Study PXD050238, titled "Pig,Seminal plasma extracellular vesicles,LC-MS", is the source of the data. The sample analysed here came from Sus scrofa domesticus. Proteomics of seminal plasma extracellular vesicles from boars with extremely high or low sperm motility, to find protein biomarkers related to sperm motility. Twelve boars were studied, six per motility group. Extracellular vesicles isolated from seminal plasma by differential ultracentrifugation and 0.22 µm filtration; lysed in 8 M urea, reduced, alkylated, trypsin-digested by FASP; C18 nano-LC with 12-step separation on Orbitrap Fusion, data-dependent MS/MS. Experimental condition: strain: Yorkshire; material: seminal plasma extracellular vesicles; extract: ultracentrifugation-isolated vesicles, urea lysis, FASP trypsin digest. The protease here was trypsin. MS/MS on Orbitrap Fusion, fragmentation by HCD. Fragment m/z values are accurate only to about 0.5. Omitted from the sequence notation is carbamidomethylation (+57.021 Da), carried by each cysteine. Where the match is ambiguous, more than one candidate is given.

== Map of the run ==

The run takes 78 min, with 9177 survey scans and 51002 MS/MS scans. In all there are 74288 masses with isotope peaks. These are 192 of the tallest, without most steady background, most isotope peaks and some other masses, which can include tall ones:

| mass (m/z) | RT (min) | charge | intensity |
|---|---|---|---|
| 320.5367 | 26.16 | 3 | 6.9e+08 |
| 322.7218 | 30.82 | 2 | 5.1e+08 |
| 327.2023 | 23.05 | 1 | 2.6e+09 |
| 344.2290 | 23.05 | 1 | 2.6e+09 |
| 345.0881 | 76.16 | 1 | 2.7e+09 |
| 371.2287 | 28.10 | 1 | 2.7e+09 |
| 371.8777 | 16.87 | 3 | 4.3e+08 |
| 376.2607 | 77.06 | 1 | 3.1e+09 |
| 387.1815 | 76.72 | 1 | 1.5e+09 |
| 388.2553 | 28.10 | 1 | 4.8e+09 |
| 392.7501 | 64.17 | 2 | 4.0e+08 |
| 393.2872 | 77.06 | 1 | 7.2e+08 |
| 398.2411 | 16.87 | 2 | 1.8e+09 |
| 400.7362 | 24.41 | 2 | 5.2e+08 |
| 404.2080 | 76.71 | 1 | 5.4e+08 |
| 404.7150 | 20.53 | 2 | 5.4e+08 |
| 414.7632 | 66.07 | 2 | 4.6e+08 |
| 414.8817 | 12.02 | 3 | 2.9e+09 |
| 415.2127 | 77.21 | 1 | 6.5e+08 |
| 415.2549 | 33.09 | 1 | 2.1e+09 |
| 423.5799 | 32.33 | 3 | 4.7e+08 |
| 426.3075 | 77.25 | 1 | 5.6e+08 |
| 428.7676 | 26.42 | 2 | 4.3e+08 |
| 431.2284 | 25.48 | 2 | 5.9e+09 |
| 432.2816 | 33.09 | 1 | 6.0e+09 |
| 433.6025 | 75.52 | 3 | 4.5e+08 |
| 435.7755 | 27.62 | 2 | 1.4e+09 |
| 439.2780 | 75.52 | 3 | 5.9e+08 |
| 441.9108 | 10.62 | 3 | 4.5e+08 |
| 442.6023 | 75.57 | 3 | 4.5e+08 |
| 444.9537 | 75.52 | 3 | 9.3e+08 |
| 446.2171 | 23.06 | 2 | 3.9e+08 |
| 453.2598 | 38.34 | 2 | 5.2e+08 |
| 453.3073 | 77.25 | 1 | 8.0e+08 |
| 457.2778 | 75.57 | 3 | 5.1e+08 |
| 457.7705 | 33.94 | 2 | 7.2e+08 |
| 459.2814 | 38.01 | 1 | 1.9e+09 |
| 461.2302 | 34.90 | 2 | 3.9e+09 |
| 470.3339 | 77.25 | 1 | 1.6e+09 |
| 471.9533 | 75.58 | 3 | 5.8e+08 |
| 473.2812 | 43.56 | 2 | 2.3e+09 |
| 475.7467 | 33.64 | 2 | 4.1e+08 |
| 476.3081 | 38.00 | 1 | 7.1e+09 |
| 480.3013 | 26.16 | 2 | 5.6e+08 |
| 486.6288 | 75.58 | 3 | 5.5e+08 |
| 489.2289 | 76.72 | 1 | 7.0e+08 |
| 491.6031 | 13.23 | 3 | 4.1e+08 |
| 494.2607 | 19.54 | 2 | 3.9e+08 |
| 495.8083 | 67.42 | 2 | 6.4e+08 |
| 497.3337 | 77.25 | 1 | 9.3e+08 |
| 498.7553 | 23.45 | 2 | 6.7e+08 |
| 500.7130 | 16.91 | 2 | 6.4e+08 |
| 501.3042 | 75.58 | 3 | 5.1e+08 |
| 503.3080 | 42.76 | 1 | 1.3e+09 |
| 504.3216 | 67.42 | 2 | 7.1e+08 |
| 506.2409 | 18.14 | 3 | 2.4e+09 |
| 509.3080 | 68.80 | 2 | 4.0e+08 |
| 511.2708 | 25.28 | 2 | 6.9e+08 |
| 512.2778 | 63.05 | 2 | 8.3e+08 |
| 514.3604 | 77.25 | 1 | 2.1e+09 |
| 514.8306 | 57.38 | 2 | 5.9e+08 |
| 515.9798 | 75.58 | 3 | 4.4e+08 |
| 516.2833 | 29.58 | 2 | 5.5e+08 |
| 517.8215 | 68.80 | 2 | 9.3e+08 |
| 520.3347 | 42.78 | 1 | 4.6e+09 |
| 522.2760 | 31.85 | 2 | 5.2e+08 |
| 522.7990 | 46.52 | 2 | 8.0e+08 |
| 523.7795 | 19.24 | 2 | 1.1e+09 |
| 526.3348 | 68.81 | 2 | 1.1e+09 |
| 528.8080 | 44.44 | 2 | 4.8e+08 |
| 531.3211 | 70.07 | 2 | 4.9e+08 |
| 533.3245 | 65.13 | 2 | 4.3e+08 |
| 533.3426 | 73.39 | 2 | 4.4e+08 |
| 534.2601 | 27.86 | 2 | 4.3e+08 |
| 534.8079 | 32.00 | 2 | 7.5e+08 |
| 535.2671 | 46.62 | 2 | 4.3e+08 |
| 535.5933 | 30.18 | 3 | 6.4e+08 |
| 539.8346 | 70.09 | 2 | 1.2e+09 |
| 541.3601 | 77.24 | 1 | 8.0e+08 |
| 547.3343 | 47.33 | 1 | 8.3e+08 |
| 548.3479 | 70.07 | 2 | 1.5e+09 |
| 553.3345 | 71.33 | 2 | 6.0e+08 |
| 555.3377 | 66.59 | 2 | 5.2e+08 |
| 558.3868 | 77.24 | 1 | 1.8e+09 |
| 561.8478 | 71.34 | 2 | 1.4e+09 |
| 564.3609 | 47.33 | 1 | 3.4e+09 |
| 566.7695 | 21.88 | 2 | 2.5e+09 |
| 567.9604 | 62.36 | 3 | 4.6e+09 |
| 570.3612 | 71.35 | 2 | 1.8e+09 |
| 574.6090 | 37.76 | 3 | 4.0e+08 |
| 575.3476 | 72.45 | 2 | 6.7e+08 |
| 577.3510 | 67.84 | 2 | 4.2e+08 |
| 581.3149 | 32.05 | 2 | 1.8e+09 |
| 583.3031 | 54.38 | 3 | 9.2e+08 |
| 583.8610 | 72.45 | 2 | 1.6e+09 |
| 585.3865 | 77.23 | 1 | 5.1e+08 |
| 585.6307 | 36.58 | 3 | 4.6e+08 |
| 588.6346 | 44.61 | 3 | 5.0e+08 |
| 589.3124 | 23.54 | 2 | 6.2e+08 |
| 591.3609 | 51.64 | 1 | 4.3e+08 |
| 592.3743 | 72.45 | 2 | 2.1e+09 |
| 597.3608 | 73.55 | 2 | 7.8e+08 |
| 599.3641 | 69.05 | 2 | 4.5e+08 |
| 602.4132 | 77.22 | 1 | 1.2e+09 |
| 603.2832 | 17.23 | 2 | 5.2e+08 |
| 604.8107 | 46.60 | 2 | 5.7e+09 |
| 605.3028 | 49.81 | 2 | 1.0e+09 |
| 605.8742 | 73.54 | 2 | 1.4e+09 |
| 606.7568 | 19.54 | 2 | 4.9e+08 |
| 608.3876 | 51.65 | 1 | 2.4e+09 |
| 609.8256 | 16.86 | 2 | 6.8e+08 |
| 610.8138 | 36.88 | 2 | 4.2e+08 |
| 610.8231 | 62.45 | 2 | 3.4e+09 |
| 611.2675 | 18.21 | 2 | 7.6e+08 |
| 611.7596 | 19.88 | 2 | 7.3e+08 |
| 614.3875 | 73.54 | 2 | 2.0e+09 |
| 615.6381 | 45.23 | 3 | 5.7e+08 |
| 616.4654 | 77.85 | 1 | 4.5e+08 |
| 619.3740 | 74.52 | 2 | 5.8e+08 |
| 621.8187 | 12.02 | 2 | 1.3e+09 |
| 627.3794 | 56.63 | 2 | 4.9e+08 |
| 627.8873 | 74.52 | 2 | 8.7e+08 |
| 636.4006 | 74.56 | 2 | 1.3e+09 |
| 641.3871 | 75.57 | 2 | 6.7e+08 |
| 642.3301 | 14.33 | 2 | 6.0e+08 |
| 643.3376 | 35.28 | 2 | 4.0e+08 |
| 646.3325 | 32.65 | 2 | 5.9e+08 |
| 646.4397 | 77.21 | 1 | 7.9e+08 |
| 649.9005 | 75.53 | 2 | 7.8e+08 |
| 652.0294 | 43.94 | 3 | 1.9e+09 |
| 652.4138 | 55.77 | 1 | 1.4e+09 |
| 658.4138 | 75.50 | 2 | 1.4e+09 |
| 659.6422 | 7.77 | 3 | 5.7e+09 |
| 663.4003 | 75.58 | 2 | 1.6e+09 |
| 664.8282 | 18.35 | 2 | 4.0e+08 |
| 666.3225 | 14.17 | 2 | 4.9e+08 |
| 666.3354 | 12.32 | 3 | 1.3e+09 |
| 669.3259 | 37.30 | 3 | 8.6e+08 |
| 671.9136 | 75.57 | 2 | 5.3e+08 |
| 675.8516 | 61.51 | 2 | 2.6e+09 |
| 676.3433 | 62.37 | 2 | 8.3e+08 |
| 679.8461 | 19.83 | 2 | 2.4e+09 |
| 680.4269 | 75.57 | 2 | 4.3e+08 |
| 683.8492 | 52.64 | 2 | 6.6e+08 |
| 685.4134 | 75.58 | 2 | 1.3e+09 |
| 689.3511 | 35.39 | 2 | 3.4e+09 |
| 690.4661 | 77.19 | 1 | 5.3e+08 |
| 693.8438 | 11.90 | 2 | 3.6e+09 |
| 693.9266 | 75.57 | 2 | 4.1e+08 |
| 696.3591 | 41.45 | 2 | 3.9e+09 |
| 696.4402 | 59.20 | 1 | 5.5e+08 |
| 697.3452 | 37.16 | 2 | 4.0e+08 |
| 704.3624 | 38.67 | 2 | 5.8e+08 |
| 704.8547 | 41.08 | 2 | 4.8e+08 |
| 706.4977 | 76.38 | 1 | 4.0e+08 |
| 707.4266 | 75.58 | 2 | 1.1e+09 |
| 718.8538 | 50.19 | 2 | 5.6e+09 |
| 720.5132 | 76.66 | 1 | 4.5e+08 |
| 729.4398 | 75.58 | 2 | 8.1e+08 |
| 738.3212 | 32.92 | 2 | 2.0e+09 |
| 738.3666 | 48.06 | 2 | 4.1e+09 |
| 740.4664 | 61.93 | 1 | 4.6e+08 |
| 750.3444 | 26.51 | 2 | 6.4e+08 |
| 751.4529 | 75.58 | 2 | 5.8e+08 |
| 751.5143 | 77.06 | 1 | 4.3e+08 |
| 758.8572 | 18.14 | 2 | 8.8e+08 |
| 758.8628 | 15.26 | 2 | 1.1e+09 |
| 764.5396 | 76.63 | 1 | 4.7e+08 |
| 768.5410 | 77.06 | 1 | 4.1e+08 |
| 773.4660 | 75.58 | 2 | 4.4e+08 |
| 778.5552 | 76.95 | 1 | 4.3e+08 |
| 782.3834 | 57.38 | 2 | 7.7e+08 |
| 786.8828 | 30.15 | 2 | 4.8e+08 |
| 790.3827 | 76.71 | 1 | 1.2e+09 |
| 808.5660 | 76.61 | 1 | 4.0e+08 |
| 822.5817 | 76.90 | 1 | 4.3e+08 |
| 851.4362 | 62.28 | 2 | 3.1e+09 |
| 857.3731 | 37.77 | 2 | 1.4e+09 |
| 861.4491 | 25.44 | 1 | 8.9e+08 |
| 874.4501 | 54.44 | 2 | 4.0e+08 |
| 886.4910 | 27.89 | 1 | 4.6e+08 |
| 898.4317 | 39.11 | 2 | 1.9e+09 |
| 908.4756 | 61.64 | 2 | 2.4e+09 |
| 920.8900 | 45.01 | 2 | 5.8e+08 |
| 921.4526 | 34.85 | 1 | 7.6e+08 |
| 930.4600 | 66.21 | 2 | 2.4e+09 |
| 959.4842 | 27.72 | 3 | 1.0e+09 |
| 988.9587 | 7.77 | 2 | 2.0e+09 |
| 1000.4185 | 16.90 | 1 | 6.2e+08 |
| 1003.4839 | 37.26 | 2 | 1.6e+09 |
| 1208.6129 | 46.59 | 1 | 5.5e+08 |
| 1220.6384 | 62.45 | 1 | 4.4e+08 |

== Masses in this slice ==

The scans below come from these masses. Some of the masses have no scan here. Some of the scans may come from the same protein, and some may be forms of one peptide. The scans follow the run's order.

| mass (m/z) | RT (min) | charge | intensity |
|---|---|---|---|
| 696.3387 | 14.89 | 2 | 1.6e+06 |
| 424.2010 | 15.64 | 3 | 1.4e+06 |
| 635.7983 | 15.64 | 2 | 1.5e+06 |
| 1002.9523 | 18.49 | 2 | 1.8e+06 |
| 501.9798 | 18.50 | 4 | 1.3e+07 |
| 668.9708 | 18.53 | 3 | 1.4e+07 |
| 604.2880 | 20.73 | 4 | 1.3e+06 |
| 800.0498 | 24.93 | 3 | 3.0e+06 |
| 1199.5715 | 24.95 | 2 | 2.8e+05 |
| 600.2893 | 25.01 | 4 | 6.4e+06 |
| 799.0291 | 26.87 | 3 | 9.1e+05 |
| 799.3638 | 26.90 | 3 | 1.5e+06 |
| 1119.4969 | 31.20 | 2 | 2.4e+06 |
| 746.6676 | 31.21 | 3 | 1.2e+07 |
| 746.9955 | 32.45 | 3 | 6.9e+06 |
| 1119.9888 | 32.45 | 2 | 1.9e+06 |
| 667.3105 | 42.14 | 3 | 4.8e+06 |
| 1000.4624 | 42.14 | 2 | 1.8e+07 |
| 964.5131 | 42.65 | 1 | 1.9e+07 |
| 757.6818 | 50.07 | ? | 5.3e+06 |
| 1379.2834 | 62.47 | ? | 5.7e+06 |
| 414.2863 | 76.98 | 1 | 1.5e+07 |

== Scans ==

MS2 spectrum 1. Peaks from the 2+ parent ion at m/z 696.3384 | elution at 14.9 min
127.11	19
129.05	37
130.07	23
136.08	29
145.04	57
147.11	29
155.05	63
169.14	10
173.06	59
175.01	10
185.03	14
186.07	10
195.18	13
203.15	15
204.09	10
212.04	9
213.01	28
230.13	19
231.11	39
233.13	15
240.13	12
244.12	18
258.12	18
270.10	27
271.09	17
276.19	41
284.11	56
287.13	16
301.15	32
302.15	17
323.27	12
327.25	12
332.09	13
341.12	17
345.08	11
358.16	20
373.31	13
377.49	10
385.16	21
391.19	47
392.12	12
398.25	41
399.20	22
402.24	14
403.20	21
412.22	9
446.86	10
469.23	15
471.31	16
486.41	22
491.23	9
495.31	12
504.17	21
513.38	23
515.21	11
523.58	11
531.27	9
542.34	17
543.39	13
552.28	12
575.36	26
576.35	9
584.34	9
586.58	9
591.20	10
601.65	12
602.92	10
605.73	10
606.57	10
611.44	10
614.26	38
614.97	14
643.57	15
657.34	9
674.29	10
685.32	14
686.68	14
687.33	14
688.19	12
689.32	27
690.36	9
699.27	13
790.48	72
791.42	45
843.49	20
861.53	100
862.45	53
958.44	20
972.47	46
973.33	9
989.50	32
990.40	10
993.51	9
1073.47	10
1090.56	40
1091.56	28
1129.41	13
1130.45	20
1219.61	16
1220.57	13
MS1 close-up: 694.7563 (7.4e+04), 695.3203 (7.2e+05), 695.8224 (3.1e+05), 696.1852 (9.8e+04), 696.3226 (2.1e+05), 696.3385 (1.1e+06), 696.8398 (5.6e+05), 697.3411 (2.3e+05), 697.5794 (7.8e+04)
Best hit: ATETQATNALDEK
Est. probability: 0.99
From: Leucine zipper transcription factor-like protein 1 (LZTFL1, A0A8D0M0G1)
Annotation: y1 = 147.11 | y2 = 276.19 | y3 = 391.19 | y4 = 504.17 | y5 = 575.36 | y6 = 689.32 | y7 = 790.48 | y8 = 861.53 | y9 = 989.50 | y9²⁺ = 495.31 | y10 = 1090.56 | y11 = 1219.61 | b2 = 173.06 | b3 = 302.15 | b4 = 403.20 | b5 = 531.27 | y1-H2O = 129.05 | y2-H2O = 258.12 | y9-NH3 = 972.47 | b2-H2O = 155.05 | b3-H2O = 284.11 | b4-H2O = 385.16 | b6-H2O = 584.34 | b7-H2O = 685.32 | a2 = 145.04 | precursor-H2O²⁺ = 687.33 | y3 iso1 = 392.12 | y5 iso1 = 576.35 | y6 iso1 = 690.36 | y7 iso1 = 791.42 | y8 iso1 = 862.45 | y9-NH3 iso1 = 973.33 | y9 iso1 = 990.40 | y10 iso1 = 1091.56 | y11 iso1 = 1220.57

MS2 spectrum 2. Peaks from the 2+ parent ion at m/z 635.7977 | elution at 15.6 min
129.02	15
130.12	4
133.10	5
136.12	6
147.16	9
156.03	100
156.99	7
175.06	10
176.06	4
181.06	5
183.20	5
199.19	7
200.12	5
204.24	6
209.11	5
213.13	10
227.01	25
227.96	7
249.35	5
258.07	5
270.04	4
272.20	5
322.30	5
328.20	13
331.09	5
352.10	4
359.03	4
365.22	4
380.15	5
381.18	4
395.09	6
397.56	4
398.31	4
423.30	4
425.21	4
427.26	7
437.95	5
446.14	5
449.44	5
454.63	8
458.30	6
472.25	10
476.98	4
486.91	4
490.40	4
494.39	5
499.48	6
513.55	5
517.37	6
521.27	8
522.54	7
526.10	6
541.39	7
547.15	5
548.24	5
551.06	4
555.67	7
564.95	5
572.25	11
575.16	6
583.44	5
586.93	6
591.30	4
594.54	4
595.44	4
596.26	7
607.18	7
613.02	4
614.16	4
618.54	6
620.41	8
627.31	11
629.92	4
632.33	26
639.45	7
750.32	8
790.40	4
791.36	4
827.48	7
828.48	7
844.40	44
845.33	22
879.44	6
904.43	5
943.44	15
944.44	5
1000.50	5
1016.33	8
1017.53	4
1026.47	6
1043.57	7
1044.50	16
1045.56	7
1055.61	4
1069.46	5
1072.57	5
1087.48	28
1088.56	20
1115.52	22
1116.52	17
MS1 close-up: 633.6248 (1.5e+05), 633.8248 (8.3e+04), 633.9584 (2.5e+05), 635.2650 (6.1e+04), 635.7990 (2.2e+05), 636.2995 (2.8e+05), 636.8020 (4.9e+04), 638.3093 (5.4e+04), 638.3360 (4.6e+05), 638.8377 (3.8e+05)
Best hit: RDSICPDVTAH
Est. probability: 0.99
From: Kazal-like domain-containing protein (A0A8D1FM07)
Annotation: y1 = 156.03 | y2 = 227.01 | y3 = 328.20 | y4 = 427.26 | b2 = 272.20 | b4 = 472.25 | b5 = 632.33 | b7 = 844.40 | b8 = 943.44 | b9 = 1044.50 | b10 = 1115.52 | y2-H2O = 209.11 | b9-H2O = 1026.47 | a1 = 129.02 | a3 = 331.09 | a10 = 1087.48 | b7 iso1 = 845.33 | b8 iso1 = 944.44 | b9 iso1 = 1045.56 | b10 iso1 = 1116.52

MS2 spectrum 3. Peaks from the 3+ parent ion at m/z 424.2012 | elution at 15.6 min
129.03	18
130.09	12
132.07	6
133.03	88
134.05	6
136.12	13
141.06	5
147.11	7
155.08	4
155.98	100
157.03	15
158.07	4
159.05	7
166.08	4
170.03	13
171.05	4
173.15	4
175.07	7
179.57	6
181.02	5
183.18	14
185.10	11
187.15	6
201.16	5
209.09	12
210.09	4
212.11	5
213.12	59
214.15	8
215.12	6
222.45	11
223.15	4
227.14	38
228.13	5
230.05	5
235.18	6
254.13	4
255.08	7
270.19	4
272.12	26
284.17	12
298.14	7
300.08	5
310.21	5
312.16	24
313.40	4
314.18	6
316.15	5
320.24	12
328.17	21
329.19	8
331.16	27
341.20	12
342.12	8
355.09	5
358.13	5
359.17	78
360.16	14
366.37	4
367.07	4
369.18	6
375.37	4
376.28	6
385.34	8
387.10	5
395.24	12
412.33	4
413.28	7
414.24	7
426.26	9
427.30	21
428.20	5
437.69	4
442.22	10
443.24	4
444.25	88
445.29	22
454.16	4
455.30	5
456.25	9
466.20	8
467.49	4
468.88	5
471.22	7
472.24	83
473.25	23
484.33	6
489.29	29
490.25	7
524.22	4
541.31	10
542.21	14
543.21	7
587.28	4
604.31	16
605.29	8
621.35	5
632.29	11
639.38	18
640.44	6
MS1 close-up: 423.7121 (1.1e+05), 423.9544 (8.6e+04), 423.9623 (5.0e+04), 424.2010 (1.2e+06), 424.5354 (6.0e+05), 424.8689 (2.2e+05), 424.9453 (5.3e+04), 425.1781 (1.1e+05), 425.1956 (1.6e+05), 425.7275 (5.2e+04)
The same neutral mass as scan 2, in a different charge state and at about the same time. Recurring here: that scan's b2, b5, y1, y2, y3 and y4.
Best hit: RDSICPDVTAH
Est. probability: 0.99
From: Kazal-like domain-containing protein (A0A8D1FM07)
Annotation: y1 = 155.98 | y2 = 227.14 | y3 = 328.17 | y4 = 427.30 | y5 = 542.21 | y6 = 639.38 | y6²⁺ = 320.24 | b2 = 272.12 | b3 = 359.17 | b5 = 632.29 | y2-H2O = 209.09 | b3-H2O = 341.20 | a3 = 331.16 | a4 = 444.25 | b4 or b8²⁺ = 472.24 | b3 iso1 = 360.16 | y4 iso1 = 428.20 | y5 iso1 = 543.21 | y6 iso1 = 640.44

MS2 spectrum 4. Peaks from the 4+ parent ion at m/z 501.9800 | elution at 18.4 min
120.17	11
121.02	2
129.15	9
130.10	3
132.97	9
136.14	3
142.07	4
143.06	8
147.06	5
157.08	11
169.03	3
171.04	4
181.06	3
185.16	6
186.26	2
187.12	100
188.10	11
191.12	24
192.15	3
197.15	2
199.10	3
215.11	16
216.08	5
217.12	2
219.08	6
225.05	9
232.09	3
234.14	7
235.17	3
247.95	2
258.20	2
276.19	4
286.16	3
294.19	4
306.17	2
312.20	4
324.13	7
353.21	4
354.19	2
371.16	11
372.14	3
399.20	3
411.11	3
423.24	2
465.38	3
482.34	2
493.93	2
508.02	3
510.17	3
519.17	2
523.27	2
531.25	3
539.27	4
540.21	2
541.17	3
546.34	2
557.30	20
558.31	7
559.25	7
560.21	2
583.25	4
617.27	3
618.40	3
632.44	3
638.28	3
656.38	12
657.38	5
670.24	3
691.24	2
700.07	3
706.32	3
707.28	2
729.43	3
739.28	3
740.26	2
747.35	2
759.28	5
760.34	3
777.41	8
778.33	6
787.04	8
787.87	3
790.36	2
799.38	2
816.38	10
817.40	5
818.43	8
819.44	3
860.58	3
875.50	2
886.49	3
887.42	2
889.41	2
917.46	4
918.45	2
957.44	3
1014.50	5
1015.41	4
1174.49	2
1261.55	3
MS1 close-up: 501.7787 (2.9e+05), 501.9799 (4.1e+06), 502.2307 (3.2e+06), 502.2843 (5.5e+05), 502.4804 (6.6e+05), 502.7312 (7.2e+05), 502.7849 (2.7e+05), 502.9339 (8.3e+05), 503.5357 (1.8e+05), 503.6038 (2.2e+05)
Best hit: TLAFSSHSCPTCVGEHSK
Est. probability: 0.99
From: LY6/PLAUR domain containing 4 (LYPD4, D3K5J4)
Annotation: y1 = 147.06 | y2 = 234.14 | y3 = 371.16 | y5 = 557.30 | y6 = 656.38 | y7 = 816.38 | y8 = 917.46 | y9 = 1014.50 | y10 = 1174.49 | y11 = 1261.55 | b2 = 215.11 | b3 = 286.16 | y1-H2O = 129.15 | y3-H2O = 353.21 | y5-H2O = 539.27 | y7-NH3 = 799.38 | b2-H2O = 197.15 | a2 = 187.12 | a3 = 258.20 | immonium F = 120.17 | y3 iso1 = 372.14 | y5 iso1 = 558.31 | y6 iso1 = 657.38 | y7 iso1 = 817.40 | y8 iso1 = 918.45

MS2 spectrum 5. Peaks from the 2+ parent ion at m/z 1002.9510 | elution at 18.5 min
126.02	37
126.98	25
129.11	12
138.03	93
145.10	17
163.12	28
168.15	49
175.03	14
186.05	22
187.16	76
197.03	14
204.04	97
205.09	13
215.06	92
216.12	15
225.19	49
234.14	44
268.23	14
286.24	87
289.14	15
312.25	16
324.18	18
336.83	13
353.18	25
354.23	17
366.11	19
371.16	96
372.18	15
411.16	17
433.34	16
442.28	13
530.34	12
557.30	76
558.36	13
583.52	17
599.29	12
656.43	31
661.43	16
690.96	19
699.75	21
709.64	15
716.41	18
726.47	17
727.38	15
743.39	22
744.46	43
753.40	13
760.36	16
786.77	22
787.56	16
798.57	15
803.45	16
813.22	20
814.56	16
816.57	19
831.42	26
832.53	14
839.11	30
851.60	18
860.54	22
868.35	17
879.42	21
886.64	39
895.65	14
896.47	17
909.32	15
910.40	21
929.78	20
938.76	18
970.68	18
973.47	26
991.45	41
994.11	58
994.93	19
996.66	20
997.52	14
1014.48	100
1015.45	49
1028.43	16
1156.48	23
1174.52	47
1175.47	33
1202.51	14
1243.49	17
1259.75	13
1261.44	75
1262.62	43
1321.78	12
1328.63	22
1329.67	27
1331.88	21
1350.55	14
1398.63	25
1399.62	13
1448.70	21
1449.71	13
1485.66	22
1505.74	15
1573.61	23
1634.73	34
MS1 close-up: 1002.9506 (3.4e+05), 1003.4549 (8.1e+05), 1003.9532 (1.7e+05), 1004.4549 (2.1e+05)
Same neutral mass as scan 4, at another charge and at about the same time. Shared peaks include scan 4's b3, y2, y3, y5, y6, y9, y10 and y11.
Best hit: TLAFSSHSCPTCVGEHSK
Est. probability: 0.99
From: LY6/PLAUR domain containing 4 (LYPD4, D3K5J4)
Annotation: y2 = 234.14 | y3 = 371.16 | y5 = 557.30 | y6 = 656.43 | y9 = 1014.48 | y10 = 1174.52 | y11 = 1261.44 | y12 = 1398.63 | y13 = 1485.66 | y13²⁺ = 743.39 | y15²⁺ = 860.54 | b2 = 215.06 | b3 = 286.24 | b4 = 433.34 | b7 = 744.46 | b8 = 831.42 | b9 = 991.45 | b13 = 1448.70 | b14 = 1505.74 | b15 = 1634.73 | b16²⁺ = 886.64 | y1-H2O = 129.11 | y3-H2O = 353.18 | y10-H2O = 1156.48 | y11-H2O = 1243.49 | b3-H2O = 268.23 | b7-H2O = 726.47 | b9-H2O = 973.47 | a2 = 187.16 | a7 = 716.41 | a8 = 803.45 | precursor-H2O²⁺ = 994.11 | y3 iso1 = 372.18 | y5 iso1 = 558.36 | b8 iso1 = 832.53 | y9 iso1 = 1015.45 | y10 iso1 = 1175.47 | y11 iso1 = 1262.62 | y12 iso1 = 1399.62 | b13 iso1 = 1449.71

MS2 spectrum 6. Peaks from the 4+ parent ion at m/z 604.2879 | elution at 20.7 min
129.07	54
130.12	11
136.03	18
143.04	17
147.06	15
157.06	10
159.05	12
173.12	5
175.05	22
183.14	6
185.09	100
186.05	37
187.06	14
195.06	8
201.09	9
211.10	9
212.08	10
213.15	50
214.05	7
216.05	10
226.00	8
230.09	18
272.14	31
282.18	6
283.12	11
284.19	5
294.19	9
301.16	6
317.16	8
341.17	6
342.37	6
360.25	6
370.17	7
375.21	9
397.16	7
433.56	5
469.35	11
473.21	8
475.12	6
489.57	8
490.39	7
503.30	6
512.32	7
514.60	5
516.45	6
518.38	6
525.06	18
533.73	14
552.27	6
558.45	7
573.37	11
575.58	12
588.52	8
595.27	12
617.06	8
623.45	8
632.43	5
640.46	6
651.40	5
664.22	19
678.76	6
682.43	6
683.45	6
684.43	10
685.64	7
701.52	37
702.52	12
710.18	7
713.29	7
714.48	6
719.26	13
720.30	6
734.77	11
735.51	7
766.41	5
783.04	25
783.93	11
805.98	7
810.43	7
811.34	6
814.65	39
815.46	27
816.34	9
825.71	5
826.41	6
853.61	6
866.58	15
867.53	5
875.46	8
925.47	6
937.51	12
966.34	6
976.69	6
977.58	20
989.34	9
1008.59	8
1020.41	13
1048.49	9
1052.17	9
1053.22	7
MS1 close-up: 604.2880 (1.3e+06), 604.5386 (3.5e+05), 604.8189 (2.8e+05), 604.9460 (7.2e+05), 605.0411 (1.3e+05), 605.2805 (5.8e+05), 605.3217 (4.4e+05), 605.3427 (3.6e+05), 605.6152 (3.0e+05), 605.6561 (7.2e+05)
Best hit: VLVSSDGKPLADKDYCNEEM[+15.9949]K
Est. probability: 0.99
From: Inactive ribonuclease-like protein 9 (RNASE9, A0A8D0YG19)
Annotation: y1 = 147.06 | y2 = 294.19 | y3²⁺ = 212.08 | y4 = 552.27 | y6 = 826.41 | y7 = 989.34 | y13²⁺ = 814.65 | y17²⁺ = 1008.59 | y19³⁺ = 734.77 | b2 = 213.15 | y1-H2O = 129.07 | b2-H2O = 195.06 | a2 = 185.09 | a6 = 573.37 | y18²⁺ or b19-H2O²⁺ = 1052.17 | immonium Y = 136.03

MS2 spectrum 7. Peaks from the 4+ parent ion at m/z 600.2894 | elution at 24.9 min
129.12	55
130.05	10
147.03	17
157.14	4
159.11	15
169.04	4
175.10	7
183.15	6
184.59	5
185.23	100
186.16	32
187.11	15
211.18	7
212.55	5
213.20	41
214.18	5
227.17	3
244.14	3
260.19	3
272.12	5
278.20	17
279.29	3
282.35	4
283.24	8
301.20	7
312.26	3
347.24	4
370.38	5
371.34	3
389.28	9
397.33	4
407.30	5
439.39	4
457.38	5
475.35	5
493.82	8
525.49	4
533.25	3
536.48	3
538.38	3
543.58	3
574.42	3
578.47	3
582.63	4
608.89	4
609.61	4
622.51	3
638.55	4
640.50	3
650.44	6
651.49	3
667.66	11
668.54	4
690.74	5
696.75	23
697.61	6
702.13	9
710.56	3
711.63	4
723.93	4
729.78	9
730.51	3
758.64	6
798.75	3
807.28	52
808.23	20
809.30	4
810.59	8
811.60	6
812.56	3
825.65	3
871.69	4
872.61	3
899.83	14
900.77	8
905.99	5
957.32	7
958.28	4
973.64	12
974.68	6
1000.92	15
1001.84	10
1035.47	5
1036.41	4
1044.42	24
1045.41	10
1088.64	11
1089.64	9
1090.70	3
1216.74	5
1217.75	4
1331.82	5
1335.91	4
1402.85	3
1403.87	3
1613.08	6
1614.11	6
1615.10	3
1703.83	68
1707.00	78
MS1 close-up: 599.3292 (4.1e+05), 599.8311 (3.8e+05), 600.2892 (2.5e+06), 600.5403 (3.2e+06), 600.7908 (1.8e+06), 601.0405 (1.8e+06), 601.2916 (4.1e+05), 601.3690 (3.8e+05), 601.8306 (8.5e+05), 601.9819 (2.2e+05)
Relative to scan 6, the neutral mass is about 15.99 Da lighter. Shared peaks include scan 6's b2 and y1. Moved by the same mass, divided by the ion's charge: that scan's y2 to 278.20, y6 to 810.59, y7 to 973.64, y17²⁺ to 1000.92, y19³⁺ to 729.78.
Best hit: VLVSSDGKPLADKDYCNEEMK
Est. probability: 0.99
From: Inactive ribonuclease-like protein 9 (RNASE9, A0A8D0YG19)
Annotation: y1 = 147.03 | y2 = 278.20 | y3 = 407.30 | y5 = 650.44 | y6 = 810.59 | y7 = 973.64 | y8 = 1088.64 | y11²⁺ = 702.13 | y13²⁺ = 807.28 | y15²⁺ = 899.83 | y17²⁺ = 1000.92 | y17³⁺ = 667.66 | y18²⁺ = 1044.42 | y18³⁺ = 696.75 | y19³⁺ = 729.78 | b2 = 213.20 | b3 = 312.26 | y1-H2O = 129.12 | y2-H2O = 260.19 | y3-H2O = 389.28 | a2 = 185.23 | y5 iso1 = 651.49 | y7 iso1 = 974.68 | y8 iso1 = 1089.64

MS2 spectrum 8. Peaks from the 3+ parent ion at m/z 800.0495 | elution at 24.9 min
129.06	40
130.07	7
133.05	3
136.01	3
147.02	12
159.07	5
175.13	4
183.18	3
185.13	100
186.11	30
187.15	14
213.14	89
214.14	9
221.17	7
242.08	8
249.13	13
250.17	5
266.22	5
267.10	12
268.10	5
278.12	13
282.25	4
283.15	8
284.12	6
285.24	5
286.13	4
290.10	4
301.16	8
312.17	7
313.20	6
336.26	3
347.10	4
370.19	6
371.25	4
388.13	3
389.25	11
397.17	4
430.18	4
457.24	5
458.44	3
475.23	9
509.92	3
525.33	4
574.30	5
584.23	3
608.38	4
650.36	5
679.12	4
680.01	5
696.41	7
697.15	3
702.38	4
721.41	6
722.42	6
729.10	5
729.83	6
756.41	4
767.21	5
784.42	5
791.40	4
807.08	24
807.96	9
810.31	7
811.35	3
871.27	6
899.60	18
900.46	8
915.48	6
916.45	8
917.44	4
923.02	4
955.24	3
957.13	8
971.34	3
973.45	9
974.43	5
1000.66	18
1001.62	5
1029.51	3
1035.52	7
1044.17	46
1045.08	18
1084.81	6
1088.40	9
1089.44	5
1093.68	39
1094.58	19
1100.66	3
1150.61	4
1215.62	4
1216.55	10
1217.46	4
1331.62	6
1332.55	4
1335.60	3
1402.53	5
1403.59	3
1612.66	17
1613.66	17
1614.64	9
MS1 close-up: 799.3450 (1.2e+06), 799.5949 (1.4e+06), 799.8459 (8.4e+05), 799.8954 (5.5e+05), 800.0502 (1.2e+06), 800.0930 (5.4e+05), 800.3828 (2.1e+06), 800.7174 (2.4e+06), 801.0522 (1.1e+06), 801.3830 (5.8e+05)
The same neutral mass as scan 7, in a different charge state and at about the same time. Shared peaks include scan 7's y5, y6, y7, y8, y13²⁺, y15²⁺, y17²⁺ and y18²⁺.
Best hit: VLVSSDGKPLADKDYCNEEMK
Est. probability: 0.99
From: Inactive ribonuclease-like protein 9 (RNASE9, A0A8D0YG19)
Annotation: y1 = 147.02 | y2 = 278.12 | y5 = 650.36 | y6 = 810.31 | y7 = 973.45 | y8 = 1088.40 | y9 = 1216.55 | y10 = 1331.62 | y11 = 1402.53 | y13 = 1612.66 | y13²⁺ = 807.08 | y15²⁺ = 899.60 | y16²⁺ = 957.13 | y17²⁺ = 1000.66 | y18²⁺ = 1044.17 | y19²⁺ = 1093.68 | b2 = 213.14 | b3 = 312.17 | b6²⁺ = 301.16 | y1-H2O = 129.06 | y3-H2O = 389.25 | a2 = 185.13 | immonium Y = 136.01 | y6 iso1 = 811.35 | y7 iso1 = 974.43 | y8 iso1 = 1089.44 | y9 iso1 = 1217.46 | y10 iso1 = 1332.55 | y11 iso1 = 1403.59 | y13 iso1 = 1613.66

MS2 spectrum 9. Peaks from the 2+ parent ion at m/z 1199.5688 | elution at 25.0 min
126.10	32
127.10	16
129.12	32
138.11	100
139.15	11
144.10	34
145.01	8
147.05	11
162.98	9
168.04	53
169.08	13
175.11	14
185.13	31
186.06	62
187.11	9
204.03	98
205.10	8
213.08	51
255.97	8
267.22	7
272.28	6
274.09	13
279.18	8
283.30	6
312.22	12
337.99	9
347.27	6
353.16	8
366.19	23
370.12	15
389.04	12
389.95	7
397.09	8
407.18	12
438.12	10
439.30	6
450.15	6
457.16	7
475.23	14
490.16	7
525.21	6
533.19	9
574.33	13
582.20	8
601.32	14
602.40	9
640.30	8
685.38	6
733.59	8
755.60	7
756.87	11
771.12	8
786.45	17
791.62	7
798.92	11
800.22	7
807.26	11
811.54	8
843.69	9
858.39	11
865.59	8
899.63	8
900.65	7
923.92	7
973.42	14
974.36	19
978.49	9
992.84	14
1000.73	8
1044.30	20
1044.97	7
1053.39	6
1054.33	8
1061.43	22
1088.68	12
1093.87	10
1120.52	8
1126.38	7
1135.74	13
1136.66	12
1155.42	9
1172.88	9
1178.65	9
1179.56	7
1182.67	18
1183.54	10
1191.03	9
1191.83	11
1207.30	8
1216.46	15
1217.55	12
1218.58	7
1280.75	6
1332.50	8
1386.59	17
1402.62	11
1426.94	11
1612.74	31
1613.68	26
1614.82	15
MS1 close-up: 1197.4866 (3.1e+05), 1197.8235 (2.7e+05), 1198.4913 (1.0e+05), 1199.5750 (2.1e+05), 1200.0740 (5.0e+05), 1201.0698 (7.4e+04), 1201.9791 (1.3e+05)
Same neutral mass as scan 8, at another charge and at about the same time. Recurring here: that scan's b3, y1, y7, y9, y11, y13, y15²⁺ and y17²⁺.
Best hit: VLVSSDGKPLADKDYCNEEMK
Est. probability: 0.99
From: Inactive ribonuclease-like protein 9 (RNASE9, A0A8D0YG19)
Annotation: y1 = 147.05 | y3 = 407.18 | y7 = 973.42 | y9 = 1216.46 | y11 = 1402.62 | y13 = 1612.74 | y15²⁺ = 899.63 | y17²⁺ = 1000.73 | b2 = 213.08 | b3 = 312.22 | b6 = 601.32 | b8 = 786.45 | b12 = 1182.67 | y1-H2O = 129.12 | b7-H2O = 640.30 | b9-H2O = 865.59 | b10-H2O = 978.49 | a2 = 185.13 | b12 iso1 = 1183.54 | y9 iso1 = 1217.55 | y13 iso1 = 1613.68

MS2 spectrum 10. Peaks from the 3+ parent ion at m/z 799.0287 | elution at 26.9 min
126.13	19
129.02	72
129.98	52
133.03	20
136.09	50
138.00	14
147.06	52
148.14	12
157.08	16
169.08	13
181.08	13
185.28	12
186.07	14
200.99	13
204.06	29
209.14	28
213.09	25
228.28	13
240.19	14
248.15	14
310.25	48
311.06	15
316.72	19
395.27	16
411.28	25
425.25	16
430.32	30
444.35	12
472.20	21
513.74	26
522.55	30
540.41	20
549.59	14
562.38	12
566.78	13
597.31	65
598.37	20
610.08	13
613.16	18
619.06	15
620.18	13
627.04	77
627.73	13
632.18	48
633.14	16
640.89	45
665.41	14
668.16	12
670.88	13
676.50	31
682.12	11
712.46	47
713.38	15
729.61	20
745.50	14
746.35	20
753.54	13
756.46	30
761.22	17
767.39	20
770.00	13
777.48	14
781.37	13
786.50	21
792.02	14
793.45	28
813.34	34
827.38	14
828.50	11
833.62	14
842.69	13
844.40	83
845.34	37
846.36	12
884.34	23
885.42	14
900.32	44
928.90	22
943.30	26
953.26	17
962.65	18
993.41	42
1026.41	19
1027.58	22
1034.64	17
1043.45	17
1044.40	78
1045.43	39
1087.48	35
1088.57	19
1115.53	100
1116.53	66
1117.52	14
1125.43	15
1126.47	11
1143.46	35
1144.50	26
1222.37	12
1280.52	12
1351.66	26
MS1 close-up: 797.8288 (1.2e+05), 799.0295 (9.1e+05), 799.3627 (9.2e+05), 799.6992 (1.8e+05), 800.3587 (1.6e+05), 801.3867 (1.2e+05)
Against scan 2, this peptide measures about 1124.48 Da heavier. Recurring here: that scan's b4, b5, b7 and b10. Shifted by that mass: scan 2's y1 to 1280.52 (y11 here).
Best hit: RDSICPDVTAHVCATN[+0.9840]GETYK
Est. probability: 0.98
From: Kazal-like domain-containing protein (A0A8D1FM07)
Annotation: y1 = 147.06 | y2 = 310.25 | y3 = 411.28 | y5 = 597.31 | y6 = 712.46 | y7 = 813.34 | y8 = 884.34 | y9 = 1044.40 | y10 = 1143.46 | y11 = 1280.52 | y11²⁺ = 640.89 | y17²⁺ = 962.65 | b4 = 472.20 | b5 = 632.18 | b5²⁺ = 316.72 | b7 = 844.40 | b10 = 1115.53 | b11²⁺ = 627.04 | b13²⁺ = 756.46 | b14²⁺ = 792.02 | b15²⁺ = 842.69 | b16²⁺ = 900.32 | b17²⁺ = 928.90 | b18²⁺ = 993.41 | b19²⁺ = 1043.45 | a1 or y1-H2O = 129.02 | b12²⁺ or y12²⁺ = 676.50 | b9-H2O or y9-H2O = 1026.41 | b20²⁺ or y10-H2O = 1125.43 | b12 or y12 = 1351.66 | immonium Y = 136.09 | y5 iso1 = 598.37 | b5 iso1 = 633.14 | y6 iso1 = 713.38 | b7 iso1 = 845.34 | y8 iso1 = 885.42 | y9 iso1 = 1045.43 | b10 iso1 = 1116.53 | y10 iso1 = 1144.50

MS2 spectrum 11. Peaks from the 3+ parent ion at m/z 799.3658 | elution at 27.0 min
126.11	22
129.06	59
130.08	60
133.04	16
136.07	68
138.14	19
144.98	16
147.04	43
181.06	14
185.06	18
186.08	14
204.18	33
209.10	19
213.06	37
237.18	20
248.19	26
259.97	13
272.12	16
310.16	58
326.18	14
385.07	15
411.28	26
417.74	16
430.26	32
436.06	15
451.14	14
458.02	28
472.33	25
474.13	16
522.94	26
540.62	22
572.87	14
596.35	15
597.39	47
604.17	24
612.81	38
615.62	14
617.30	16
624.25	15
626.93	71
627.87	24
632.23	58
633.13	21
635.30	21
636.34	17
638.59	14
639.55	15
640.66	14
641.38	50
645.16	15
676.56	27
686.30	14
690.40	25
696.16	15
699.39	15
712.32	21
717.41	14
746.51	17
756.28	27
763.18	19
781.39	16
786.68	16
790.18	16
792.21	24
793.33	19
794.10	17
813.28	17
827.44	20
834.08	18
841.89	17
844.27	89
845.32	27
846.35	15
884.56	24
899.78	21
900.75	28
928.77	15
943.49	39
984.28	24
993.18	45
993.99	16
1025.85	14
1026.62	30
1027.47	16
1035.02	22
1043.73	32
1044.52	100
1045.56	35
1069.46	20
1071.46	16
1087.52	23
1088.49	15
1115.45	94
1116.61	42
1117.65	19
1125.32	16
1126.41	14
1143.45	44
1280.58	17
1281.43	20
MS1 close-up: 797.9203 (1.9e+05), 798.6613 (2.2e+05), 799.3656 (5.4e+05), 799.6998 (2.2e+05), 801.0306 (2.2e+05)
Best hit: RDSICPDVTAHVCATN[+0.9840]GETYK at M+1
Est. probability: 0.90
From: Kazal-like domain-containing protein (A0A8D1FM07)
Annotation: y1 = 147.04 | y2 = 310.16 | y3 = 411.28 | y5 = 597.39 | y6 = 712.32 | y7 = 813.28 | y8 = 884.56 | y10 = 1143.45 | y11 = 1280.58 | b2 = 272.12 | b5 = 632.23 | b7 = 844.27 | b8 = 943.49 | b10 = 1115.45 | b11²⁺ = 626.93 | b13²⁺ = 756.28 | b16²⁺ = 899.78 | b17²⁺ = 928.77 | b18²⁺ = 993.18 | b19²⁺ = 1043.73 | a1 or y1-H2O = 129.06 | b4 or b8²⁺ = 472.33 | b9²⁺ or y9²⁺ = 522.94 | y12²⁺ or b12²⁺ = 676.56 | y9 or b9 = 1044.52 | immonium Y = 136.07 | b5 iso1 = 633.13 | b7 iso1 = 845.32 | b10 iso1 = 1116.61

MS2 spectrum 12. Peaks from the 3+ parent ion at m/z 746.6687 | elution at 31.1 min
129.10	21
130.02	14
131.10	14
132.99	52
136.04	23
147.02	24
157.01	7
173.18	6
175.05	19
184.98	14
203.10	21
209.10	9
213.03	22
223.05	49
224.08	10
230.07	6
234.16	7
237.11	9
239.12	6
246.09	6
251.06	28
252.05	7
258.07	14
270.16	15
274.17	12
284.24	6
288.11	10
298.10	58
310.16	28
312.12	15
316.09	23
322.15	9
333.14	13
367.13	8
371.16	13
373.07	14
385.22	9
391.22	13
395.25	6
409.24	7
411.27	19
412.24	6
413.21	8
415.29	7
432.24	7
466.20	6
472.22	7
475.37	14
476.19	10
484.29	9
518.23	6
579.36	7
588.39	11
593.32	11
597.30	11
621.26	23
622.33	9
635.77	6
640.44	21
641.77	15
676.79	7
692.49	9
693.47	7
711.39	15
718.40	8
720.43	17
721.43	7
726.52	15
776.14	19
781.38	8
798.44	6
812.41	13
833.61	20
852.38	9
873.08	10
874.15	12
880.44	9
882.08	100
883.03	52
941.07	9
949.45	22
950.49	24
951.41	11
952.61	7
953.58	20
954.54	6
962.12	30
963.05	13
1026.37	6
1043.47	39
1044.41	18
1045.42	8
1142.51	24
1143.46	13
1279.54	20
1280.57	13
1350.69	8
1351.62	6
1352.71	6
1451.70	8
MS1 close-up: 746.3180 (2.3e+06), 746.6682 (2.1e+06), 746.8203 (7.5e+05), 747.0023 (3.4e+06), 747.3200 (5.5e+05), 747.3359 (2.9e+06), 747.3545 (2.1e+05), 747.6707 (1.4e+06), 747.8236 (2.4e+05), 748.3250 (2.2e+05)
Relative to scan 10, this peptide measures about 157.08 Da lighter. Recurring here: that scan's y1, y2, y3, y5 and y11²⁺.
Best hit: DSICPDVTAHVCATNGETYK
Est. probability: 0.99
From: Kazal-like domain-containing protein (A0A8D1FM07)
Annotation: y1 = 147.02 | y2 = 310.16 | y3 = 411.27 | y5 = 597.30 | y6 = 711.39 | y7 = 812.41 | y9 = 1043.47 | y10 = 1142.51 | y11 = 1279.54 | y11²⁺ = 640.44 | y12 = 1350.69 | y13 = 1451.70 | y13²⁺ = 726.52 | y14²⁺ = 776.14 | y15²⁺ = 833.61 | y16²⁺ = 882.08 | y17²⁺ = 962.12 | y17³⁺ = 641.77 | b2 = 203.10 | b3 = 316.09 | y1-H2O = 129.10 | y9-NH3 = 1026.37 | y16-H2O²⁺ = 873.08 | b2-H2O = 184.98 | b3-H2O = 298.10 | a2 = 175.05 | a3 = 288.11 | immonium Y = 136.04 | y3 iso1 = 412.24 | y9 iso1 = 1044.41 | y10 iso1 = 1143.46 | y11 iso1 = 1280.57 | y12 iso1 = 1351.62

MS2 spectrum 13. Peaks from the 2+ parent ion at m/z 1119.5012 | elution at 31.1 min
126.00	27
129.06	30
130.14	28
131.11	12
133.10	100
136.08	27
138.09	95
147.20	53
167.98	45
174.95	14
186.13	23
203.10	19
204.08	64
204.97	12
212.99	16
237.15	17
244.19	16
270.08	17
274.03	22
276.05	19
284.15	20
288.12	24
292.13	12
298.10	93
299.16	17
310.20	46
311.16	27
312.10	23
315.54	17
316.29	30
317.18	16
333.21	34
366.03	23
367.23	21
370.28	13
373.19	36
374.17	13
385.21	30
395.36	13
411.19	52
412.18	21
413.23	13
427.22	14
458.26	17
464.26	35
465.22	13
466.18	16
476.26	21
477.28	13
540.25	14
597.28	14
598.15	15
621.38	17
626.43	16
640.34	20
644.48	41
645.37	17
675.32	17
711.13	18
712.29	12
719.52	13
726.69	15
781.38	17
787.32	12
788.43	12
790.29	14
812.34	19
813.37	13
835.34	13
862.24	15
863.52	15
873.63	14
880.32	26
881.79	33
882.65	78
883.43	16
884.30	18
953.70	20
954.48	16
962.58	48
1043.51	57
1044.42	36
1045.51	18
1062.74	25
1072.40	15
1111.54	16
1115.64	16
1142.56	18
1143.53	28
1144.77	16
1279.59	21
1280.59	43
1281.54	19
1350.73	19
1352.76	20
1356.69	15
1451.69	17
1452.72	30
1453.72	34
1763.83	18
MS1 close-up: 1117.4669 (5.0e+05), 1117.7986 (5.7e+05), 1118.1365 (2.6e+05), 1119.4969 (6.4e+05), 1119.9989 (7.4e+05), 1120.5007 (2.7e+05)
Same neutral mass as scan 12, at another charge and at about the same time. The peaks in common include scan 12's y7, y9, y10, y11, y11²⁺, y12, y13 and y16²⁺.
Best hit: DSICPDVTAHVCATNGETYK
Est. probability: 0.99
From: Kazal-like domain-containing protein (A0A8D1FM07)
Annotation: y1 = 147.20 | y2 = 310.20 | y3 = 411.19 | y4 = 540.25 | y5 = 597.28 | y7 = 812.34 | y8 = 883.43 | y9 = 1043.51 | y10 = 1142.56 | y11 = 1279.59 | y11²⁺ = 640.34 | y12 = 1350.73 | y13 = 1451.69 | y16²⁺ = 881.79 | b2 = 203.10 | b3 = 316.29 | b4 = 476.26 | b7 = 787.32 | y2-H2O = 292.13 | b3-H2O = 298.10 | b4-H2O = 458.26 | a3 = 288.12 | immonium Y = 136.08 | y9 iso1 = 1044.42

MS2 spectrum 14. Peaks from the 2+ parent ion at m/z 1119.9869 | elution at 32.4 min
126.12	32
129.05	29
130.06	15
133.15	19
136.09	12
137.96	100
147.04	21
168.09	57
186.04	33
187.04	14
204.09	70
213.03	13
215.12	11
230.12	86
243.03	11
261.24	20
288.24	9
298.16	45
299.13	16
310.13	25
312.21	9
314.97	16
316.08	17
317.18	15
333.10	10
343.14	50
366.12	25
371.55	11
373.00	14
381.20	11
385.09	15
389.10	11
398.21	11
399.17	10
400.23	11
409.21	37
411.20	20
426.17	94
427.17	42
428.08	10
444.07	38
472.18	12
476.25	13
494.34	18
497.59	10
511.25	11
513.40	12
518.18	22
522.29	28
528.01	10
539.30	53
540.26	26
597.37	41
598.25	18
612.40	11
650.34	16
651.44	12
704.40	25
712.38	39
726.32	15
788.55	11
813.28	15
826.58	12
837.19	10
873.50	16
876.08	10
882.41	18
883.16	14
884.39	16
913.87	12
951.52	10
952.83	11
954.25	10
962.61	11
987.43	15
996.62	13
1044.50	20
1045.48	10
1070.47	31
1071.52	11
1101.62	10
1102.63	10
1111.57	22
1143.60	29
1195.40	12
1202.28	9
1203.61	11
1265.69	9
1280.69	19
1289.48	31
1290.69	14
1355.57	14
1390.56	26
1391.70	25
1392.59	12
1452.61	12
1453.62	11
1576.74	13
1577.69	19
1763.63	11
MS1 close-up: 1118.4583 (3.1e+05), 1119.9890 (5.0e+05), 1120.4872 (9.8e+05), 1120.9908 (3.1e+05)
Relative to scan 13, the neutral mass is about 0.97 Da heavier. The peaks in common include that scan's b3, b4, y1, y2, y3 and y5.
Best hit: DSICPDVTAHVCATN[+0.9840]GETYK
Est. probability: 0.98
From: Kazal-like domain-containing protein (A0A8D1FM07)
Annotation: y1 = 147.04 | y2 = 310.13 | y3 = 411.20 | y5 = 597.37 | y6 = 712.38 | y7 = 813.28 | y8 = 884.39 | y9 = 1044.50 | y10 = 1143.60 | y11 = 1280.69 | y13 = 1452.61 | y16²⁺ = 882.41 | y17²⁺ = 962.61 | b3 = 316.08 | b4 = 476.25 | b12 = 1355.57 | y4-H2O = 522.29 | b3-H2O = 298.16 | a3 = 288.24 | immonium Y = 136.09 | y5 iso1 = 598.25 | y9 iso1 = 1045.48 | y13 iso1 = 1453.62

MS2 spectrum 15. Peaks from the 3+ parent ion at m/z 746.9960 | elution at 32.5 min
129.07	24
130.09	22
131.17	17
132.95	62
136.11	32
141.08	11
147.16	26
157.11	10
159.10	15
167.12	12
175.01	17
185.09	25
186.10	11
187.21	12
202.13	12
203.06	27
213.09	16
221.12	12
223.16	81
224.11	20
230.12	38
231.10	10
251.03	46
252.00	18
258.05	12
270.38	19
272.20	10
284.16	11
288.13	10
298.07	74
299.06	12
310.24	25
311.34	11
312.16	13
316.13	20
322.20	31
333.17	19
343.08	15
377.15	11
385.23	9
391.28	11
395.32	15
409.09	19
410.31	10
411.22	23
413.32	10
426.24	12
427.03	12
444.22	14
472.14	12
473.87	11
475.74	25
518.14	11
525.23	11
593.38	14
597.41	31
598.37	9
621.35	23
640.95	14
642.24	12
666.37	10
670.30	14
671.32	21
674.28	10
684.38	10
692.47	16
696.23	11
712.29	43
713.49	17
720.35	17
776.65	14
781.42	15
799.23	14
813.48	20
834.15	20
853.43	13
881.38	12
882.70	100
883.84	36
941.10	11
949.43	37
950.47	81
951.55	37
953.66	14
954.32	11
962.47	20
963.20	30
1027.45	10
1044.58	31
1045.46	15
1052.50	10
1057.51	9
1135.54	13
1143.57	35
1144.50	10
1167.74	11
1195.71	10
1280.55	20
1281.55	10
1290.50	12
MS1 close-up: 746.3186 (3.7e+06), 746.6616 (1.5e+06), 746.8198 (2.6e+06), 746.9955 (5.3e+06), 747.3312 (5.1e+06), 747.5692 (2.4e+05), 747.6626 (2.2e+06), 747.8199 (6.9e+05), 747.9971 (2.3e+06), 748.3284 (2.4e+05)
Same neutral mass as scan 14, at another charge and at about the same time. The peaks in common include scan 14's y5, y6, y7, y9, y10, y11, y16²⁺ and y17²⁺.
Best hit: DSICPDVTAHVCATN[+0.9840]GETYK
Est. probability: 0.95
From: Kazal-like domain-containing protein (A0A8D1FM07)
Annotation: y1 = 147.16 | y2 = 310.24 | y3 = 411.22 | y5 = 597.41 | y6 = 712.29 | y7 = 813.48 | y9 = 1044.58 | y10 = 1143.57 | y11 = 1280.55 | y11²⁺ = 640.95 | y14²⁺ = 776.65 | y15²⁺ = 834.15 | y16²⁺ = 882.70 | y17²⁺ = 962.47 | b2 = 203.06 | b3 = 316.13 | b11 = 1195.71 | y9-NH3 = 1027.45 | b2-H2O = 185.09 | b6-H2O = 670.30 | a3 = 288.13 | immonium Y = 136.11 | y6 iso1 = 713.49 | y9 iso1 = 1045.46 | y10 iso1 = 1144.50 | y11 iso1 = 1281.55

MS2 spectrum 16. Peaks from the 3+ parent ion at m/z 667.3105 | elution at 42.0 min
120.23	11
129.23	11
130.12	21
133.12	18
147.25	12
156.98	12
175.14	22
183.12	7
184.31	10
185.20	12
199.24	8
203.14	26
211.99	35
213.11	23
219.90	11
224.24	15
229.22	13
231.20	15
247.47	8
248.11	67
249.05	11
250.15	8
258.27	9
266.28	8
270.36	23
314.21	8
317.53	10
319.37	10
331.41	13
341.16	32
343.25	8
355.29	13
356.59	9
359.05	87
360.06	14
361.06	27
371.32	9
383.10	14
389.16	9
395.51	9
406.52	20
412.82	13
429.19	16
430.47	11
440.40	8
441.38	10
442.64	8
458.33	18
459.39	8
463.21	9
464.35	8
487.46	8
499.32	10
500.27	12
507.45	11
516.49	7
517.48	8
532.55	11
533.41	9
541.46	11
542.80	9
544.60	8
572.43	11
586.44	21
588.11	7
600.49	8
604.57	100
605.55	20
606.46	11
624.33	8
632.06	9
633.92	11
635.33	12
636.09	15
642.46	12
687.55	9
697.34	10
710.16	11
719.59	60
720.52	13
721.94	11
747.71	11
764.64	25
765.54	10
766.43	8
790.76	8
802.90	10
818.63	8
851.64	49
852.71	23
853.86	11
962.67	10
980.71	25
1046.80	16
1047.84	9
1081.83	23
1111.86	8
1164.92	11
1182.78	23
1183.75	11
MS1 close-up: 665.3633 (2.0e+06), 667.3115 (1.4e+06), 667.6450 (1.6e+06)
Best hit: SCLPNFVTTESCPTSATK
Est. probability: 0.99
From: LY6/PLAUR domain containing 4 (LYPD4, D3K5J4)
Annotation: y1 = 147.25 | y3 = 319.37 | y4 = 406.52 | y5 = 507.45 | y6 = 604.57 | y7 = 764.64 | y8 = 851.64 | y9 = 980.71 | y10 = 1081.83 | y10²⁺ = 541.46 | y11 = 1182.78 | b4 = 458.33 | b5 = 572.43 | b6 = 719.59 | b7 = 818.63 | b13²⁺ = 747.71 | b3-H2O = 343.25 | b4-H2O = 440.40 | a5 = 544.60 | b2 or y2 = 248.11 | immonium F = 120.23 | y6 iso1 = 605.55 | b6 iso1 = 720.52 | y7 iso1 = 765.54 | y8 iso1 = 852.71 | y11 iso1 = 1183.75

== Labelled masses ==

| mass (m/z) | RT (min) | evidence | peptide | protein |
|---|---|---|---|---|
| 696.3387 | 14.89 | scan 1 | ATETQATNALDEK | LZTFL1 |
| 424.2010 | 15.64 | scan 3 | RDSICPDVTAH | Kazal-like domain-containing protein (A0A8D1FM07) |
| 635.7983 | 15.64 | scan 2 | RDSICPDVTAH | Kazal-like domain-containing protein (A0A8D1FM07) |
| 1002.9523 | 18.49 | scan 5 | TLAFSSHSCPTCVGEHSK | LYPD4 |
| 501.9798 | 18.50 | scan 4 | TLAFSSHSCPTCVGEHSK | LYPD4 |
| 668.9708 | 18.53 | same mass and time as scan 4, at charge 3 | TLAFSSHSCPTCVGEHSK | LYPD4 |
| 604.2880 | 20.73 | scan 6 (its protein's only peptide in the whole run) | VLVSSDGKPLADKDYCNEEM[+15.9949]K | RNASE9 (rests on one peptide) |
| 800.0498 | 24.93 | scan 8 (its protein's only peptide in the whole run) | VLVSSDGKPLADKDYCNEEMK | RNASE9 (rests on one peptide) |
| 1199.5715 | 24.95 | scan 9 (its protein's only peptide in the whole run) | VLVSSDGKPLADKDYCNEEMK | RNASE9 (rests on one peptide) |
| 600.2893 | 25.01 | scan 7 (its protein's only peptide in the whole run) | VLVSSDGKPLADKDYCNEEMK | RNASE9 (rests on one peptide) |
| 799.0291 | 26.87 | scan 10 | RDSICPDVTAHVCATN[+0.9840]GETYK | Kazal-like domain-containing protein (A0A8D1FM07) |
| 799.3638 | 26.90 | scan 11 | RDSICPDVTAHVCATN[+0.9840]GETYK at M+1 | Kazal-like domain-containing protein (A0A8D1FM07) |
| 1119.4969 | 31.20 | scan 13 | DSICPDVTAHVCATNGETYK | Kazal-like domain-containing protein (A0A8D1FM07) |
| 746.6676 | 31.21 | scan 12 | DSICPDVTAHVCATNGETYK | Kazal-like domain-containing protein (A0A8D1FM07) |
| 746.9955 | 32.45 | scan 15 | DSICPDVTAHVCATN[+0.9840]GETYK | Kazal-like domain-containing protein (A0A8D1FM07) |
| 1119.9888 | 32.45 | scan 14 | DSICPDVTAHVCATN[+0.9840]GETYK | Kazal-like domain-containing protein (A0A8D1FM07) |
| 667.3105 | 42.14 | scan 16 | SCLPNFVTTESCPTSATK | LYPD4 |
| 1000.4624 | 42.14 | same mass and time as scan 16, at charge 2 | SCLPNFVTTESCPTSATK | LYPD4 |
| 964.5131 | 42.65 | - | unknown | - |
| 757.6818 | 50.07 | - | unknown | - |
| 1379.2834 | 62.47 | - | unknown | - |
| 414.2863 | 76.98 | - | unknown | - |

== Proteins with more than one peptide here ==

- Scans 2, 3, 10, 11, 12, 13, 14 and 15: 3 peptides of Kazal-like domain-containing protein (A0A8D1FM07). These scans cover residues 128-148 of its 173 residues.
- Scans 4, 5 and 16: 2 peptides of LY6/PLAUR domain containing 4 (LYPD4, D3K5J4). These scans cover residues 134-169 of its 246 residues.